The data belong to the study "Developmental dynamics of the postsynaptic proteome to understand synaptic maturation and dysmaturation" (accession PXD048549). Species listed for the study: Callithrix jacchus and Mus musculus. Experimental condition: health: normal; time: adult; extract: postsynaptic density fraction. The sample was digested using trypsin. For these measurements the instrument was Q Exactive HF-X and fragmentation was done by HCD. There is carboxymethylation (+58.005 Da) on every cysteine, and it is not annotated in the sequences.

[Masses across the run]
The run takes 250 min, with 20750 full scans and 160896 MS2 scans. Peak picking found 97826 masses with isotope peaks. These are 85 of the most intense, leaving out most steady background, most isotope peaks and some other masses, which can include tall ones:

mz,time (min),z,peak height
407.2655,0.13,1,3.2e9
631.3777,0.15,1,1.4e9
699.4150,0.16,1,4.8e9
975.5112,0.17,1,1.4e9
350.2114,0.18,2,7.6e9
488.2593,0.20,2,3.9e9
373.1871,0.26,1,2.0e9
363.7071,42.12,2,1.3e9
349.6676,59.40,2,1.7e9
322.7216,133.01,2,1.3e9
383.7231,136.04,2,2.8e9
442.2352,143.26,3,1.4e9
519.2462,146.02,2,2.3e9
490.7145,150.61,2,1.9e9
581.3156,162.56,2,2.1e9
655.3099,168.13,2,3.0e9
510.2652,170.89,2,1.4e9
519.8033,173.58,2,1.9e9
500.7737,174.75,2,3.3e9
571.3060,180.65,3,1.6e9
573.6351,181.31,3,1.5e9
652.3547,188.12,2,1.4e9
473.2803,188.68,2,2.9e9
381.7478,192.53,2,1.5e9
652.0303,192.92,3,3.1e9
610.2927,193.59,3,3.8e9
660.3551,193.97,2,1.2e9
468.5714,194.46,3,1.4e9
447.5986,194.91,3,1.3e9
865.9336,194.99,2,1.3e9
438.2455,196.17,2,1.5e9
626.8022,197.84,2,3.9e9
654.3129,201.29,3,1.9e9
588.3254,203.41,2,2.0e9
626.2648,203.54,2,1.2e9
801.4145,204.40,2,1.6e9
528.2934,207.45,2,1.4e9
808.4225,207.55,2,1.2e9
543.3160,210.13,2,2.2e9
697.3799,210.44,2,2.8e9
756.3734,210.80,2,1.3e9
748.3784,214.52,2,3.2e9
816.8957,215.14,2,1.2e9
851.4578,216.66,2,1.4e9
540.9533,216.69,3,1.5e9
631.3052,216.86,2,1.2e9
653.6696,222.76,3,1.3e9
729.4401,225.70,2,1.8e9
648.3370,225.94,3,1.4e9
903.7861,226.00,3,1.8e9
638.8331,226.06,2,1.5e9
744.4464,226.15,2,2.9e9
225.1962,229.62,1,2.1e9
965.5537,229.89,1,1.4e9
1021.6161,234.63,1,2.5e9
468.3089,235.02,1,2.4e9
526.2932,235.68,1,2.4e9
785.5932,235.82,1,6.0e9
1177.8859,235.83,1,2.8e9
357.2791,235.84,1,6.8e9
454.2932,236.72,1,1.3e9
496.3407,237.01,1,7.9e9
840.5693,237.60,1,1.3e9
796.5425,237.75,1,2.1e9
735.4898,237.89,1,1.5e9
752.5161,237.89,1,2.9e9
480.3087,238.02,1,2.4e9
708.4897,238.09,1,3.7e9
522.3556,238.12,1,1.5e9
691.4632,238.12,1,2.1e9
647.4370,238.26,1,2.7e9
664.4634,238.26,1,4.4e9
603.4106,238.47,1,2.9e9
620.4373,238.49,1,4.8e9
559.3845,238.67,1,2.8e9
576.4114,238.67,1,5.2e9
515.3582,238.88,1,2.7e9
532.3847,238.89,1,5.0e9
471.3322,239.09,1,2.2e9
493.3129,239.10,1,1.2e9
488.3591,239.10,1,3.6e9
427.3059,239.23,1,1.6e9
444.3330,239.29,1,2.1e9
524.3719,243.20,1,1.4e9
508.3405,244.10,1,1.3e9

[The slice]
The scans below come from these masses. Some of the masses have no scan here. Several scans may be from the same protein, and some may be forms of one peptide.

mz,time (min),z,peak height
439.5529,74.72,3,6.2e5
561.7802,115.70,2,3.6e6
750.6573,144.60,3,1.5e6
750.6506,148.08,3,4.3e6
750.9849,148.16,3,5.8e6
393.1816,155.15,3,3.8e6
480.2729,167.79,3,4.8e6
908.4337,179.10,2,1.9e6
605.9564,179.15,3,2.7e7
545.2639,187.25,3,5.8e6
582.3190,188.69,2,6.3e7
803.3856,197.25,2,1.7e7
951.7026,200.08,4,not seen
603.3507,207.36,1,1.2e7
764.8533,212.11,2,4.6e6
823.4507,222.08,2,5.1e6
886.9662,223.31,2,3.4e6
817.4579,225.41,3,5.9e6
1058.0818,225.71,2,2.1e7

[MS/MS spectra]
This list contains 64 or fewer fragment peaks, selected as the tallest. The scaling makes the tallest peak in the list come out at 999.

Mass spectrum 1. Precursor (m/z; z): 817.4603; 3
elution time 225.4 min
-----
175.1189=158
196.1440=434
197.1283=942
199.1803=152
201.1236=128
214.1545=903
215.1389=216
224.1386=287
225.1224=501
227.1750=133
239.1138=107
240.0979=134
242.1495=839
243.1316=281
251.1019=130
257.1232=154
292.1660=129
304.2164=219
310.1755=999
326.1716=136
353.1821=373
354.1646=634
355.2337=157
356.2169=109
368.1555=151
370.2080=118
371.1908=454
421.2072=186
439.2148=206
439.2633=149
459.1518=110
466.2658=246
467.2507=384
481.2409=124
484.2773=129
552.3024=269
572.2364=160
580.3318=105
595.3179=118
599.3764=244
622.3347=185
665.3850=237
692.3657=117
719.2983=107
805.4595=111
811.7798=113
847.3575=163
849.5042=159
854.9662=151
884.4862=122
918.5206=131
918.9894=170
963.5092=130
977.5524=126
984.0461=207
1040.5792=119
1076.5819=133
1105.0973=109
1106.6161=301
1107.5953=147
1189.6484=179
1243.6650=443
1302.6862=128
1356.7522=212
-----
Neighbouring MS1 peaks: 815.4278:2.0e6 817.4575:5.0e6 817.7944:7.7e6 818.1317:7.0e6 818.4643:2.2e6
Best candidate: QLEILQQQLLHEQALLLEYK, 0.99
Protein: non-specific serine/threonine protein kinase (TNIK, U3EVE6)
What each peak is:
* 199.1803 = internal IL-28
* 214.1545 = a2
* 215.1389 = internal LE-28
* 224.1386 = b2-18
* 225.1224 = b2-17
* 227.1750 = internal IL
* 242.1495 = b2
* 243.1316 = internal LE
* 257.1232 = internal QQ
* 292.1660 = y2-18
* 310.1755 = y2
* 353.1821 = b3-18
* 354.1646 = b3-17
* 355.2337 = internal ILQ
* 356.2169 = internal LEI
* 370.2080 = internal LQQ
* 371.1908 = b3
* 421.2072 = y3-18
* 439.2148 = y3
* 466.2658 = b4-18
* 467.2507 = b4-17
* 484.2773 = b4
* 552.3024 = y4
* 580.3318 = b5-17
* 622.3347 = y10^2+
* 665.3850 = y5
* 811.7798 = prec-17^3+
* 849.5042 = y7
* 854.9662 = y14-17^2+
* 884.4862 = b15-18^2+
* 918.9894 = y15-17^2+
* 963.5092 = b8-18
* 977.5524 = y8
* 984.0461 = y16^2+
* 1040.5792 = y17^2+
* 1105.0973 = y18^2+
* 1106.6161 = y9
* 1243.6650 = y10
* 1356.7522 = y11

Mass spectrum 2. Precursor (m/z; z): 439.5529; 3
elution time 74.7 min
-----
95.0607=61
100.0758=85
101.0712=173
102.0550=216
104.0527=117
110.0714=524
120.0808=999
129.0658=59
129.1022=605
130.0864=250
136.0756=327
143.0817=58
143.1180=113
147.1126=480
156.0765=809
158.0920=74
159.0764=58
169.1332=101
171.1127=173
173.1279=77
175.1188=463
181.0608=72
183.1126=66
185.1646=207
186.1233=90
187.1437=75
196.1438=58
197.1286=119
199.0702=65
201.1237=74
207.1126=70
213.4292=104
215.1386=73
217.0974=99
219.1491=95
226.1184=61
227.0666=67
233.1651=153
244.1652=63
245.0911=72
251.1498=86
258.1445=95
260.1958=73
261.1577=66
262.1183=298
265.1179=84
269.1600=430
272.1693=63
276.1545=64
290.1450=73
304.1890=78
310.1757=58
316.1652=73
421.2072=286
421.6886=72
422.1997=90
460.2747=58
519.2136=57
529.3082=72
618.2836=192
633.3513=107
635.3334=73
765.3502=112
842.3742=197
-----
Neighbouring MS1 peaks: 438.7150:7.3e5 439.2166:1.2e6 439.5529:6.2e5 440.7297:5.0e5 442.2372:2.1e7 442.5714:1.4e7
Best candidate: no peptide assigned

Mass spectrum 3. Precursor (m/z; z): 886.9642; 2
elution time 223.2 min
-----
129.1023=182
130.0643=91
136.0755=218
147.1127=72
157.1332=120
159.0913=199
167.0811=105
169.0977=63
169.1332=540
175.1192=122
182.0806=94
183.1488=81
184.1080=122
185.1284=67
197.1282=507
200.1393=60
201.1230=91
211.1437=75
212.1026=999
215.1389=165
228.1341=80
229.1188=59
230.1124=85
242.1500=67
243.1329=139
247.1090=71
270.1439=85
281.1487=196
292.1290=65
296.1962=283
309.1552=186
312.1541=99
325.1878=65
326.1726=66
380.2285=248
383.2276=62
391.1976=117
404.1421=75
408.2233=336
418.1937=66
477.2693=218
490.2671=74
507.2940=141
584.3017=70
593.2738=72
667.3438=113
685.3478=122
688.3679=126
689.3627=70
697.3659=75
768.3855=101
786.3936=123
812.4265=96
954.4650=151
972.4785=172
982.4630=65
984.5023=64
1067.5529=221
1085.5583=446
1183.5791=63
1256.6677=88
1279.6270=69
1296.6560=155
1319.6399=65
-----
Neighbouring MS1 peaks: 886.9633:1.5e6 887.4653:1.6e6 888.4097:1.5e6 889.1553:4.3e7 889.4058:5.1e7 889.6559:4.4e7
Best candidate: TPALSSQTWLPNPVVY, 0.99
Protein: NADH dehydrogenase [ubiquinone] 1 beta subcomplex subunit 10 (NDUFB10, A0A2R8MEQ9)
What each peak is:
* 136.0755 = Imm-Y
* 159.0913 = Imm-W
* 182.0806 = y1
* 242.1500 = a3
* 270.1439 = b3
* 281.1487 = y2
* 296.1962 = internal PVV
* 309.1552 = internal PNP
* 325.1878 = internal LPN
* 383.2276 = b4
* 408.2233 = internal PNPV
* 477.2693 = y4
* 507.2940 = internal PNPVV
* 584.3017 = internal PALSSQ
* 667.3438 = b7-18
* 685.3478 = b7
* 688.3679 = y6
* 768.3855 = b8-18
* 786.3936 = b8
* 954.4650 = b9-18
* 972.4785 = b9
* 1067.5529 = b10-18
* 1085.5583 = b10
* 1279.6270 = b12-17
* 1296.6560 = b12

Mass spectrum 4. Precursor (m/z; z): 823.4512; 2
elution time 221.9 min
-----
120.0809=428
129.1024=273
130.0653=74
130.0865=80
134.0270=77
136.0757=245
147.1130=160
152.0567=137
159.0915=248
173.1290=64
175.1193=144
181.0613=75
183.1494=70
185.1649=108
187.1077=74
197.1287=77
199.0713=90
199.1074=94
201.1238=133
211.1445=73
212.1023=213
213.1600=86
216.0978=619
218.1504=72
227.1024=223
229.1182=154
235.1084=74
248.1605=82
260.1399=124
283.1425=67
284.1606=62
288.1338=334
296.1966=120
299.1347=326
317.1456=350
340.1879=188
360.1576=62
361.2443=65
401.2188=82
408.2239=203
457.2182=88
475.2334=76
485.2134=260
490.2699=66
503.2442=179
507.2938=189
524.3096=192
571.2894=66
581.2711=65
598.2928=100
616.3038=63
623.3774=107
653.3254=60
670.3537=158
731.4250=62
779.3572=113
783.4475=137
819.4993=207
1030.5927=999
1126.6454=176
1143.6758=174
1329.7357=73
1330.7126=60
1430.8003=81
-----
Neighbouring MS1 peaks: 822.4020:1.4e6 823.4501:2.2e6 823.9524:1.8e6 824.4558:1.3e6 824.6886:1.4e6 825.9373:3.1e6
Best candidate: SQTWLPNPVVYLTK, 0.99
Protein: NADH dehydrogenase [ubiquinone] 1 beta subcomplex subunit 10 (NDUFB10, A0A2R8MEQ9)
What each peak is:
* 129.1024 = y1-18
* 130.0865 = y1-17
* 136.0757 = Imm-Y
* 147.1130 = y1
* 159.0915 = Imm-W
* 183.1494 = internal LP-28
* 197.1287 = internal PV
* 199.0713 = b2-17
* 211.1445 = internal LP
* 212.1023 = internal PN
* 216.0978 = b2
* 248.1605 = y2
* 260.1399 = internal TW-28
* 288.1338 = internal TW
* 296.1966 = internal PVV
* 299.1347 = b3-18
* 317.1456 = b3
* 361.2443 = y3
* 401.2188 = internal TWL
* 408.2239 = internal PNPV
* 485.2134 = b4-18
* 507.2938 = y9-17^2+
* 524.3096 = y4
* 598.2928 = b5-18
* 616.3038 = b5
* 623.3774 = y5
* 670.3537 = internal PNPVVY
* 819.4993 = y7
* 1030.5927 = y9
* 1126.6454 = y10-17
* 1143.6758 = y10
* 1430.8003 = y12

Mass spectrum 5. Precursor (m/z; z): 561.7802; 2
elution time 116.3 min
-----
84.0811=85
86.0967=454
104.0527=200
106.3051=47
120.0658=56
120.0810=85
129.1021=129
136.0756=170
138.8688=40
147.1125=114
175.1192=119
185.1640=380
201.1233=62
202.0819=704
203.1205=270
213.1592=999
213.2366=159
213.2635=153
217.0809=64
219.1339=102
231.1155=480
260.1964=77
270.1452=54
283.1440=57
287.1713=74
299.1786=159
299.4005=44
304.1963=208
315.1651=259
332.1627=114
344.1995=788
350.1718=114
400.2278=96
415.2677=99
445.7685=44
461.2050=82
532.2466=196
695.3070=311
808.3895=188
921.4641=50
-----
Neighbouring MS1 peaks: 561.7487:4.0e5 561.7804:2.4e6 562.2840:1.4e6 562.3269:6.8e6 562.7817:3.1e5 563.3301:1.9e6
Best candidate: SNILYAGNDR, 0.99
Protein: IgLON family member 5 (Iglon5, Q8HW98, Mus musculus)
What each peak is:
* 86.0967 = Imm-L/I
* 136.0756 = Imm-Y
* 175.1192 = y1
* 202.0819 = b2
* 287.1713 = a3
* 315.1651 = b3
* 461.2050 = y4
* 532.2466 = y5
* 695.3070 = y6
* 808.3895 = y7
* 921.4641 = y8

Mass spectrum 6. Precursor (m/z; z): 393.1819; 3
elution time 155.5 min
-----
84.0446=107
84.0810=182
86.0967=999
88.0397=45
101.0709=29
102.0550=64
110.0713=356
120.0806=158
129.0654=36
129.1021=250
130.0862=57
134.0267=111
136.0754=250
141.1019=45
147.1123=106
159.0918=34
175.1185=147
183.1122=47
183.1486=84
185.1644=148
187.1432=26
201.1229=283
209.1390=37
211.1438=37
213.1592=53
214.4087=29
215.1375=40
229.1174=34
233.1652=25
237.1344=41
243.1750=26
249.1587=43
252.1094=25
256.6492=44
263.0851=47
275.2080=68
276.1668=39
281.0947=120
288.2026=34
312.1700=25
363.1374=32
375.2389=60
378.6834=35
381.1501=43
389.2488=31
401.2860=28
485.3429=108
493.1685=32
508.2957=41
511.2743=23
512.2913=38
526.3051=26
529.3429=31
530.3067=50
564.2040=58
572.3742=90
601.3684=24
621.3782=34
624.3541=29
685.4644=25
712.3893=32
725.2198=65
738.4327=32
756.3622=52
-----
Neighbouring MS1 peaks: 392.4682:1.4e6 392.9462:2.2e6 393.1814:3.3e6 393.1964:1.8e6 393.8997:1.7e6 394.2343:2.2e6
Best candidate: CFIDEHVTR, 0.60 or something unlisted, 0.40
Protein: IgLON family member 5 (Iglon5, Q8HW98, Mus musculus), if the peptide is right
What each peak is:
* 84.0446 = Imm-E-18
* 86.0967 = Imm-L/I
* 88.0397 = Imm-D
* 102.0550 = Imm-E
* 110.0713 = Imm-H
* 120.0806 = Imm-F
* 134.0267 = a1
* 175.1185 = y1
* 183.1122 = internal VT-18
* 201.1229 = internal VT
* 209.1390 = internal HV-28
* 229.1174 = internal ID
* 237.1344 = internal HV
* 256.6492 = y4^2+
* 276.1668 = y2
* 281.0947 = a2
* 312.1700 = y5-18^2+
* 375.2389 = y3
* 378.6834 = y6^2+
* 512.2913 = y4
* 756.3622 = y6

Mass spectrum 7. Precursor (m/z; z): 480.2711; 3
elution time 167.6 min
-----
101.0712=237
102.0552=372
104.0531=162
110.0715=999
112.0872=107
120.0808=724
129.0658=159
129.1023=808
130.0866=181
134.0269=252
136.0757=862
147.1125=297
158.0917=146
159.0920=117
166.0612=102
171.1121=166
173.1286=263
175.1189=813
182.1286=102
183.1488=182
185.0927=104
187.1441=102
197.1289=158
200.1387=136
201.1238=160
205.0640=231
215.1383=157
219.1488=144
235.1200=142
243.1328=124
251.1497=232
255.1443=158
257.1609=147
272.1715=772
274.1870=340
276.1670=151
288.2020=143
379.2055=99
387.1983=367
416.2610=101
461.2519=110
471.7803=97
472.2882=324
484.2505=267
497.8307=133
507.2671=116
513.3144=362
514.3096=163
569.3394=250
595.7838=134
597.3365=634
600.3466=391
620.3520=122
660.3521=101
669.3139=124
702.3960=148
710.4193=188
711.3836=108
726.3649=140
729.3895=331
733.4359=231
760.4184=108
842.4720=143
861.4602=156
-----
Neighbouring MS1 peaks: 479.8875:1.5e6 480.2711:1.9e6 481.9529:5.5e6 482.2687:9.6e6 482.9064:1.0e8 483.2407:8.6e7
Best candidate: RTEPILESPLQR, 0.99
Protein: non-specific serine/threonine protein kinase (TNIK, U3EVE6)
What each peak is:
* 101.0712 = Imm-Q
* 102.0552 = Imm-E
* 112.0872 = Imm-R-17
* 158.0917 = y1-17
* 175.1189 = y1
* 257.1609 = y4^2+
* 387.1983 = b3
* 416.2610 = y3
* 484.2505 = b4
* 513.3144 = y4
* 569.3394 = a5
* 597.3365 = b5
* 600.3466 = y5
* 710.4193 = b6
* 711.3836 = y6-18
* 729.3895 = y6
* 842.4720 = y7

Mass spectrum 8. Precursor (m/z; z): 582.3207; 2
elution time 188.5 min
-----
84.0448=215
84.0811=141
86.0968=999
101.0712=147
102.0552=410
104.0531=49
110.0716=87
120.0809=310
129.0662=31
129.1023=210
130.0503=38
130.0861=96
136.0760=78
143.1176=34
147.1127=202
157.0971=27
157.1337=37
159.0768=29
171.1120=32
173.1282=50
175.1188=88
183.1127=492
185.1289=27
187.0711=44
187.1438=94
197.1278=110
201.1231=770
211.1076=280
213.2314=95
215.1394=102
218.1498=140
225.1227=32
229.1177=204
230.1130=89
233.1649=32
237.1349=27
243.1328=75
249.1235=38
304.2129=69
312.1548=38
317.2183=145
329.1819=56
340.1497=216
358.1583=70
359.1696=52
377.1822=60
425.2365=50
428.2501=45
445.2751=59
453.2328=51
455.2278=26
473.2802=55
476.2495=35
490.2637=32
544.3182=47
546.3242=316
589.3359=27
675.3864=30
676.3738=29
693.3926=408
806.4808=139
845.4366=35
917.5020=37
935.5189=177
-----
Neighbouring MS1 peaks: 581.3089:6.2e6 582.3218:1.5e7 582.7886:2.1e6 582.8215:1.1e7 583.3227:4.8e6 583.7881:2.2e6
Best candidate: EVELFTQVAK, 0.99
Protein: NADH dehydrogenase [ubiquinone] 1 beta subcomplex subunit 10 (NDUFB10, A0A2R8MEQ9)
What each peak is:
* 84.0448 = Imm-E-18
* 84.0811 = Imm-K-17
* 86.0968 = Imm-L/I
* 101.0712 = Imm-Q
* 102.0552 = a1
* 120.0809 = Imm-F
* 129.1023 = y1-18
* 130.0861 = y1-17
* 143.1176 = internal VA-28
* 147.1127 = y1
* 171.1120 = internal VA
* 201.1231 = a2
* 211.1076 = b2-18
* 215.1394 = internal EL-28
* 218.1498 = y2
* 225.1227 = internal EL-18
* 229.1177 = b2
* 230.1130 = internal TQ
* 243.1328 = internal EL
* 249.1235 = internal FT
* 317.2183 = y3
* 329.1819 = internal TQV
* 340.1497 = b3-18
* 358.1583 = b3
* 359.1696 = internal FTQ-18
* 377.1822 = internal FTQ
* 428.2501 = y4-17
* 445.2751 = y4
* 453.2328 = b4-18
* 476.2495 = internal FTQV
* 490.2637 = internal LFTQ
* 546.3242 = y5
* 675.3864 = y6-18
* 693.3926 = y6
* 806.4808 = y7
* 917.5020 = y8-18
* 935.5189 = y8

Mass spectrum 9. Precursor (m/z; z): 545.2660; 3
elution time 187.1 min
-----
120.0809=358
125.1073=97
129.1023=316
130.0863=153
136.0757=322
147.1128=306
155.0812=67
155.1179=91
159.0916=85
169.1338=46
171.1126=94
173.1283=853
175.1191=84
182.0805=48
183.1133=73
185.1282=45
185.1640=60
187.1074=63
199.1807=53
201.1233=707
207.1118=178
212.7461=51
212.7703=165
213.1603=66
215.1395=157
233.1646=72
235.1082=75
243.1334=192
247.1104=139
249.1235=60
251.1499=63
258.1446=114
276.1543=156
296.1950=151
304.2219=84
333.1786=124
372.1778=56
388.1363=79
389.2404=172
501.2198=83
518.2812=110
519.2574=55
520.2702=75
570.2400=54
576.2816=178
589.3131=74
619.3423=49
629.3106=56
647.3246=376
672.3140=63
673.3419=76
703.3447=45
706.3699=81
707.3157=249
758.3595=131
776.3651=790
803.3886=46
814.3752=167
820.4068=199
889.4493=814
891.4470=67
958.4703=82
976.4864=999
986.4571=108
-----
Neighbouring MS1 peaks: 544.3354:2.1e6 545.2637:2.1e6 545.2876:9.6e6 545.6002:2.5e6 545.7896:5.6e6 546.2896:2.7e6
Best candidate: AYIHSNQIMGWGEK, 0.99
Protein: non-specific serine/threonine protein kinase (TNIK, U3EVE6)
What each peak is:
* 129.1023 = y1-18
* 130.0863 = y1-17
* 136.0757 = Imm-Y
* 147.1128 = y1
* 159.0916 = Imm-W
* 207.1118 = a2
* 235.1082 = b2
* 243.1334 = b4^2+
* 258.1446 = y2-18
* 276.1543 = y2
* 333.1786 = y3
* 519.2574 = y4
* 576.2816 = y5
* 707.3157 = y6
* 803.3886 = y7-17
* 814.3752 = b7
* 820.4068 = y7

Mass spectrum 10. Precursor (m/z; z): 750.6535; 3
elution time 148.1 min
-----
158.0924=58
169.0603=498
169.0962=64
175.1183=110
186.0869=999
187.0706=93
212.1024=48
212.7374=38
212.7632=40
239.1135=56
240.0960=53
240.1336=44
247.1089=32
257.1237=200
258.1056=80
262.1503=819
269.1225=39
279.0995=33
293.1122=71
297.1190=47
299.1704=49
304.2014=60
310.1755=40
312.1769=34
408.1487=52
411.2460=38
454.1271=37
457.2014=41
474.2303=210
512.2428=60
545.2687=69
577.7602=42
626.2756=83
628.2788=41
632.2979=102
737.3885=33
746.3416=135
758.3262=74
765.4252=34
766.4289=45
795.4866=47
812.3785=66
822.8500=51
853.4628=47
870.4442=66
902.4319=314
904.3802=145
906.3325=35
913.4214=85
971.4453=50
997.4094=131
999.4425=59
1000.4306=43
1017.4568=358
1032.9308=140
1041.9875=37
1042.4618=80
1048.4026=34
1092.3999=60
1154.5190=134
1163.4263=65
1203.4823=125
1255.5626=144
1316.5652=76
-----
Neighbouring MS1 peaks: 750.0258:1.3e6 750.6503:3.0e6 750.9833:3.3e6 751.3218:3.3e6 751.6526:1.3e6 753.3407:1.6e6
Best candidate: GQAGEYECVTHN[+0.9840]GVNSAPDSR, 0.99
Protein: IgLON family member 5 (Iglon5, Q8HW98, Mus musculus)
What each peak is:
* 158.0924 = a2
* 169.0603 = b2-17
* 169.0962 = internal AP
* 175.1183 = y1
* 186.0869 = b2
* 187.0706 = internal GE
* 239.1135 = b3-18
* 240.0960 = b3-17
* 257.1237 = b3
* 258.1056 = internal AGE
* 262.1503 = y2
* 293.1122 = internal EY
* 297.1190 = b4-17
* 454.1271 = internal YEC
* 457.2014 = y4-17
* 474.2303 = y4
* 545.2687 = y5
* 577.7602 = y11^2+
* 628.2788 = y12^2+
* 632.2979 = y6
* 746.3416 = y7
* 758.3262 = y14^2+
* 822.8500 = y15^2+
* 902.4319 = y9
* 904.3802 = y16^2+
* 997.4094 = y18^2+
* 999.4425 = y10-18
* 1000.4306 = y10-17
* 1017.4568 = y10
* 1032.9308 = y19^2+
* 1154.5190 = y11
* 1255.5626 = y12

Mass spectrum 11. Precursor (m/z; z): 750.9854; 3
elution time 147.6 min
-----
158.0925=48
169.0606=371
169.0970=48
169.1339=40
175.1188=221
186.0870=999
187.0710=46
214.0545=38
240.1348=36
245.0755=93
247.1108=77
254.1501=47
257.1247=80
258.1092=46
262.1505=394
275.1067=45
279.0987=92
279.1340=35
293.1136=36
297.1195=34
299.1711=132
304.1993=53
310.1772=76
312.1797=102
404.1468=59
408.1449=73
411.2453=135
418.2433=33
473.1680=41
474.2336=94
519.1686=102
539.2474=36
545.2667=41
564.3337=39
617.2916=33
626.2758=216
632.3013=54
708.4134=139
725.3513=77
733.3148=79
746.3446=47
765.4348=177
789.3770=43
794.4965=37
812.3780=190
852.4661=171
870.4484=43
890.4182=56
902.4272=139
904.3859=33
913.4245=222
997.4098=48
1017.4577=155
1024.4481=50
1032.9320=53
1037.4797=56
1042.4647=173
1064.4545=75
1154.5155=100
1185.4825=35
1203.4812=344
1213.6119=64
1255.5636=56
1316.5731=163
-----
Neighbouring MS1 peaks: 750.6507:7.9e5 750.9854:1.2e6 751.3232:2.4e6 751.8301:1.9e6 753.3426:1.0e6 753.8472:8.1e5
Best candidate: GQAGEYECVTHN[+0.9840]GVNSAPDSR picked at isotope +1, 0.90
Protein: IgLON family member 5 (Iglon5, Q8HW98, Mus musculus)
What each peak is:
* 158.0925 = a2
* 169.0606 = b2-17
* 169.0970 = internal AP
* 175.1188 = y1
* 186.0870 = b2
* 187.0710 = internal GE
* 257.1247 = b3
* 258.1092 = internal AGE
* 262.1505 = y2
* 293.1136 = internal EY
* 297.1195 = b4-17
* 474.2336 = y4
* 545.2667 = y5
* 632.3013 = y6
* 746.3446 = y7
* 902.4272 = y9
* 904.3859 = y16^2+
* 997.4098 = y18^2+
* 1017.4577 = y10
* 1032.9320 = y19^2+
* 1154.5155 = y11
* 1255.5636 = y12

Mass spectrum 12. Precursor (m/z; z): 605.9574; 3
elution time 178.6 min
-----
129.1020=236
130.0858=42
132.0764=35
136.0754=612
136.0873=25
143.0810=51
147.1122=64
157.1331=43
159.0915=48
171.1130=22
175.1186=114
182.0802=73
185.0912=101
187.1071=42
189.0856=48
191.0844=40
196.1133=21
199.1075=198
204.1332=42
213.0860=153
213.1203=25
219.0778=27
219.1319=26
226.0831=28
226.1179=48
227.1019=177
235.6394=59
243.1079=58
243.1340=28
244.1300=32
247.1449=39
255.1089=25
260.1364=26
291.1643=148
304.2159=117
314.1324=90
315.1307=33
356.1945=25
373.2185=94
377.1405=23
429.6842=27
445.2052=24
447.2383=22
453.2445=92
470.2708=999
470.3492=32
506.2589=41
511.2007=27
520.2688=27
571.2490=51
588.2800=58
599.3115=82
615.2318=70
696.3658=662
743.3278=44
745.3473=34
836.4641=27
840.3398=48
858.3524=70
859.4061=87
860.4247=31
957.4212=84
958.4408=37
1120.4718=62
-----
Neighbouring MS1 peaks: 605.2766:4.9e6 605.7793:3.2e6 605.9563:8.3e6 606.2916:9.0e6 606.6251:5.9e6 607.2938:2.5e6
Best candidate: PDTWDKDVYPEPPTR, 0.99
Protein: NADH dehydrogenase [ubiquinone] 1 beta subcomplex subunit 10 (NDUFB10, A0A2R8MEQ9)
What each peak is:
* 136.0754 = Imm-Y
* 159.0915 = Imm-W
* 171.1130 = internal PT-28
* 175.1186 = y1
* 185.0912 = a2
* 199.1075 = internal PT
* 213.0860 = b2
* 227.1019 = internal PE
* 235.6394 = y4^2+
* 244.1300 = internal DK
* 314.1324 = b3
* 356.1945 = y3-17
* 373.2185 = y3
* 429.6842 = b7^2+
* 453.2445 = y4-17
* 470.2708 = y4
* 506.2589 = internal KDVY
* 599.3115 = y5
* 615.2318 = b5
* 696.3658 = y6
* 743.3278 = b6
* 840.3398 = b7-18
* 858.3524 = b7
* 957.4212 = b8

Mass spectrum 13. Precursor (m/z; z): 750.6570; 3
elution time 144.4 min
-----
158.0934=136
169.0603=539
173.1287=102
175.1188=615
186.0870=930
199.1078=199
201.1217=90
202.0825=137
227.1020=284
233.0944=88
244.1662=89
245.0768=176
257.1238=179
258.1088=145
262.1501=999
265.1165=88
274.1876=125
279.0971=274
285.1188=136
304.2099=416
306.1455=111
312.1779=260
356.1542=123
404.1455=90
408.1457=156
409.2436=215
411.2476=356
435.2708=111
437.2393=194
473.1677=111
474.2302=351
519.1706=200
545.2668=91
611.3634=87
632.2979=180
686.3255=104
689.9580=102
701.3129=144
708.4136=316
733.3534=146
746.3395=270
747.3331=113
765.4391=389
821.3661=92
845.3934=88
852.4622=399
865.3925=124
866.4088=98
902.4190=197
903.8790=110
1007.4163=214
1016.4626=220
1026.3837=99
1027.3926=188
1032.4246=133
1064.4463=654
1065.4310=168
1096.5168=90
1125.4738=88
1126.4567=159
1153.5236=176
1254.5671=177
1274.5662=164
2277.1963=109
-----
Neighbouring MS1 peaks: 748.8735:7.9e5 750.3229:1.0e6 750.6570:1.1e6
Best candidate: GQAGEYECVTHNGVNSAPDSR picked at isotope +1, 0.99
Protein: IgLON family member 5 (Iglon5, Q8HW98, Mus musculus)
What each peak is:
* 158.0934 = a2
* 169.0603 = b2-17
* 175.1188 = y1
* 186.0870 = b2
* 257.1238 = b3
* 258.1088 = internal AGE
* 262.1501 = y2
* 474.2302 = y4
* 545.2668 = y5
* 632.2979 = y6
* 746.3395 = y7
* 902.4190 = y9
* 903.8790 = y16^2+
* 1016.4626 = y10
* 1032.4246 = y19^2+
* 1153.5236 = y11
* 1254.5671 = y12

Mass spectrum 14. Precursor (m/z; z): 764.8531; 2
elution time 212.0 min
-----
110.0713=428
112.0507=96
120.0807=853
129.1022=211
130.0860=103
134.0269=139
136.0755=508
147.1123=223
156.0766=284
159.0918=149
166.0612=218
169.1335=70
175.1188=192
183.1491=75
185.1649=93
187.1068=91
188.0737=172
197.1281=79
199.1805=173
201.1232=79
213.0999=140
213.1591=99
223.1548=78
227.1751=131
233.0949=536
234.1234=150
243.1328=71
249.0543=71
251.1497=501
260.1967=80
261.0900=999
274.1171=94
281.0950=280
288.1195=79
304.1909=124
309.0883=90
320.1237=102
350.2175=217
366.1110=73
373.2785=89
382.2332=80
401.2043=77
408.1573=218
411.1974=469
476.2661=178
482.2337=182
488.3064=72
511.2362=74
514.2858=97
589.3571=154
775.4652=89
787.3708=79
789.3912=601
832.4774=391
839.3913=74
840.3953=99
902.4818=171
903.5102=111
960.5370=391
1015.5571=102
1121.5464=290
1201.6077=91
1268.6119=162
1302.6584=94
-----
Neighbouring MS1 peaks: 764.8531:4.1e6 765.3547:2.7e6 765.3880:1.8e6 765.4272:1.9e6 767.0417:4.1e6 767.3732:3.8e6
Best candidate: MEFCGAGSVTDLIK, 0.99
Protein: non-specific serine/threonine protein kinase (TNIK, U3EVE6)
What each peak is:
* 120.0807 = Imm-F
* 129.1022 = y1-18
* 130.0860 = y1-17
* 147.1123 = y1
* 233.0949 = a2
* 260.1967 = y2
* 261.0900 = b2
* 366.1110 = internal FCG
* 373.2785 = y3
* 408.1573 = b3
* 488.3064 = y4
* 589.3571 = y5
* 775.4652 = y7
* 832.4774 = y8
* 903.5102 = y9
* 960.5370 = y10
* 1121.5464 = y11
* 1268.6119 = y12

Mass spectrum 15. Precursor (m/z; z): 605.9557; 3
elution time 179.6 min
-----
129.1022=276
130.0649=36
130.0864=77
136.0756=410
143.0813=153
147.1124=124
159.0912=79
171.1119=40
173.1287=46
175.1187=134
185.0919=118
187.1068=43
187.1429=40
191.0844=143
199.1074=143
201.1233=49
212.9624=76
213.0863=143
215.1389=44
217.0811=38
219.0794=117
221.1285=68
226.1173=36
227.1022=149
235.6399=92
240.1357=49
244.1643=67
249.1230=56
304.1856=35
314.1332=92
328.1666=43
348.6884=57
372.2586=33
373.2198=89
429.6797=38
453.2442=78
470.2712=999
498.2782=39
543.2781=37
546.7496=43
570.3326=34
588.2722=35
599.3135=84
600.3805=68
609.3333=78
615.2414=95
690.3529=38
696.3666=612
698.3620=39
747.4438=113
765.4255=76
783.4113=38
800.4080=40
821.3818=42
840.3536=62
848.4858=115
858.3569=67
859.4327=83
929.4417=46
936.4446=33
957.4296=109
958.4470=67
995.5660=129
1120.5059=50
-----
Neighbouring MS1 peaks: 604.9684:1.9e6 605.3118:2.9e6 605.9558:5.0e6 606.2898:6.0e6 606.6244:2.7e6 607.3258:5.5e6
Same precursor as scan 12. Shared peaks include scan 12's b7^2+, b8, y1, y3, y4, y4^2+, y5 and y6.
Best candidate: PDTWDKDVYPEPPTR, 0.99
Protein: NADH dehydrogenase [ubiquinone] 1 beta subcomplex subunit 10 (NDUFB10, A0A2R8MEQ9)
What each peak is:
* 136.0756 = Imm-Y
* 159.0912 = Imm-W
* 171.1119 = internal PT-28
* 175.1187 = y1
* 185.0919 = a2
* 199.1074 = internal PT
* 213.0863 = b2
* 217.0811 = internal DT
* 227.1022 = internal PE
* 235.6399 = y4^2+
* 314.1332 = b3
* 348.6884 = y6^2+
* 373.2198 = y3
* 429.6797 = b7^2+
* 453.2442 = y4-17
* 470.2712 = y4
* 599.3135 = y5
* 615.2414 = b5
* 696.3666 = y6
* 821.3818 = b14^2+
* 840.3536 = b7-18
* 858.3569 = b7
* 859.4327 = y7
* 957.4296 = b8
* 1120.5059 = b9

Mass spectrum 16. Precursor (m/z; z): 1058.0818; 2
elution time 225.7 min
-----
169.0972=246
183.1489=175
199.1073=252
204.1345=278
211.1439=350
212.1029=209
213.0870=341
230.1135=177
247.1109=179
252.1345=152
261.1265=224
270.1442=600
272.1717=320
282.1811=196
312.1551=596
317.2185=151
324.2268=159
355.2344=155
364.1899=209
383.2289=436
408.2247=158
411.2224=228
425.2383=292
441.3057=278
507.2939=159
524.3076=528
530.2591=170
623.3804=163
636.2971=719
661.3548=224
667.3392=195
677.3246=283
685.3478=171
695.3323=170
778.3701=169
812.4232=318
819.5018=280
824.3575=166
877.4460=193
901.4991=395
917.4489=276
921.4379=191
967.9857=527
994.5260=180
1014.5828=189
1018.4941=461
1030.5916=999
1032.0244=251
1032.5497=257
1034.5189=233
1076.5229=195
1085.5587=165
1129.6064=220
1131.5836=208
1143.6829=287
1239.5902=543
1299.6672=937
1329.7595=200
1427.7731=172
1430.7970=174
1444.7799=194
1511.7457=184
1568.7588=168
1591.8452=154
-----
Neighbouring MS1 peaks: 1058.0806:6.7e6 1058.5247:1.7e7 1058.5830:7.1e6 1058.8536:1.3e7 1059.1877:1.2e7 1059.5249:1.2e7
Compared with scan 3, this peptide measures about 342.24 Da heavier. The peaks in common include that scan's b3, b4, b7 and b10. Moved by the same mass: that scan's y1 to 524.3076 (y4 here), y2 to 623.3804 (y5 here), y4 to 819.5018 (y7 here), y6 to 1030.5916 (y9 here).
Best candidate: TPALSSQTWLPNPVVYLTK, 0.98
Protein: NADH dehydrogenase [ubiquinone] 1 beta subcomplex subunit 10 (NDUFB10, A0A2R8MEQ9)
What each peak is:
* 199.1073 = b2
* 252.1345 = b3-18
* 270.1442 = b3
* 282.1811 = internal PAL
* 355.2344 = a4
* 383.2289 = b4
* 408.2247 = internal PNPV
* 507.2939 = internal PNPVV
* 524.3076 = y4
* 623.3804 = y5
* 667.3392 = b7-18
* 685.3478 = b7
* 819.5018 = y7
* 1030.5916 = y9
* 1085.5587 = b10
* 1143.6829 = y10
* 1329.7595 = y11
* 1430.7970 = y12
* 1591.8452 = b15

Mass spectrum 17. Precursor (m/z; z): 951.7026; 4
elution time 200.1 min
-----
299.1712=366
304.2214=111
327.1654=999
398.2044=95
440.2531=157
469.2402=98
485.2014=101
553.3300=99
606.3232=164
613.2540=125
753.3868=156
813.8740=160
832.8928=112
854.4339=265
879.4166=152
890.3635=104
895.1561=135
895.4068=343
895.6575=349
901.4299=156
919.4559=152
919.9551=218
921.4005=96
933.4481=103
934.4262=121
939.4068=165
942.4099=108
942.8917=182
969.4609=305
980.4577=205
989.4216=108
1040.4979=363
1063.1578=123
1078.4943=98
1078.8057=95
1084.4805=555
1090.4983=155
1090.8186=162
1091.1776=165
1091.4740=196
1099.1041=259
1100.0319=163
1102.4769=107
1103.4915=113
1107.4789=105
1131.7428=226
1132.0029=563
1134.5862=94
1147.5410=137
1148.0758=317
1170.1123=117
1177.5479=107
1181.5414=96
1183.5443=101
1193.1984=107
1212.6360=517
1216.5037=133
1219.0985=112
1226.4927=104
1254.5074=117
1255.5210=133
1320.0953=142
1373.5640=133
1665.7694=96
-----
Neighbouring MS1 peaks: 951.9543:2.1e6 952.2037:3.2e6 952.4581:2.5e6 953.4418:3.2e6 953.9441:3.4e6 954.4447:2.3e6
Best candidate: LIPTGAPGSNEQYNVGM[+15.9949]VGTHGLETSHADTFSGSISR, 0.90
Protein: non-specific serine/threonine protein kinase (TNIK, U3EVE6)
What each peak is:
* 327.1654 = internal PTGA
* 553.3300 = b6
* 606.3232 = y6
* 613.2540 = internal PGSNEQ
* 753.3868 = y7
* 832.8928 = y16^2+
* 854.4339 = y8
* 895.1561 = y35^4+
* 895.4068 = y35^4+ isotope
* 895.6575 = y35^4+ 2nd isotope
* 901.4299 = y17^2+
* 969.4609 = y9
* 980.4577 = y19^2+
* 1040.4979 = y10
* 1084.4805 = y31^3+
* 1090.4983 = b22-17^2+
* 1103.4915 = y21^2+
* 1132.0029 = y22^2+
* 1177.5479 = y11
* 1181.5414 = y23^2+
* 1193.1984 = y35^3+
* 1320.0953 = y25^2+

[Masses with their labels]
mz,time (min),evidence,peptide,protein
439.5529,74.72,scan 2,no label,-
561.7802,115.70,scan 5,SNILYAGNDR,Iglon5
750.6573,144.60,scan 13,GQAGEYECVTHNGVNSAPDSR picked at isotope +1,Iglon5
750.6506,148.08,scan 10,GQAGEYECVTHN[+0.9840]GVNSAPDSR,Iglon5
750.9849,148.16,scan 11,GQAGEYECVTHN[+0.9840]GVNSAPDSR picked at isotope +1,Iglon5
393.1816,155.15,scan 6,CFIDEHVTR (uncertain),"Iglon5, if the peptide is right"
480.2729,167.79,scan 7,RTEPILESPLQR,TNIK
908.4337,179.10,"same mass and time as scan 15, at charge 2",PDTWDKDVYPEPPTR,NDUFB10
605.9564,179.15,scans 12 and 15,PDTWDKDVYPEPPTR,NDUFB10
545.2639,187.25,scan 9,AYIHSNQIMGWGEK,TNIK
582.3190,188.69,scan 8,EVELFTQVAK,NDUFB10
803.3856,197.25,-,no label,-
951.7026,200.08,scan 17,LIPTGAPGSNEQYNVGM[+15.9949]VGTHGLETSHADTFSGSISR,TNIK
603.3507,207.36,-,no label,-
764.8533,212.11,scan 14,MEFCGAGSVTDLIK,TNIK
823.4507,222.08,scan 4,SQTWLPNPVVYLTK,NDUFB10
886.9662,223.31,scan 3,TPALSSQTWLPNPVVY,NDUFB10
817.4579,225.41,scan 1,QLEILQQQLLHEQALLLEYK,TNIK
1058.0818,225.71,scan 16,TPALSSQTWLPNPVVYLTK,NDUFB10

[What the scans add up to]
- Scans 1, 7, 9, 14 and 17: 5 peptides of non-specific serine/threonine protein kinase (TNIK, U3EVE6). These scans cover residues 105-118, 457-476, 713-724, 863-899 and 1287-1300 of its 1360 residues.
- Scans 3, 4, 8, 12, 15 and 16: 5 peptides of NADH dehydrogenase [ubiquinone] 1 beta subcomplex subunit 10 (NDUFB10, A0A2R8MEQ9). These scans cover residues 2-35 and 128-137 of its 178 residues.
- Scans 5, 10, 11 and 13: 2 peptides of IgLON family member 5 (Iglon5, Q8HW98, Mus musculus). These scans cover residues 69-78 and 188-208 of its 336 residues. Scan 6 may belong here too.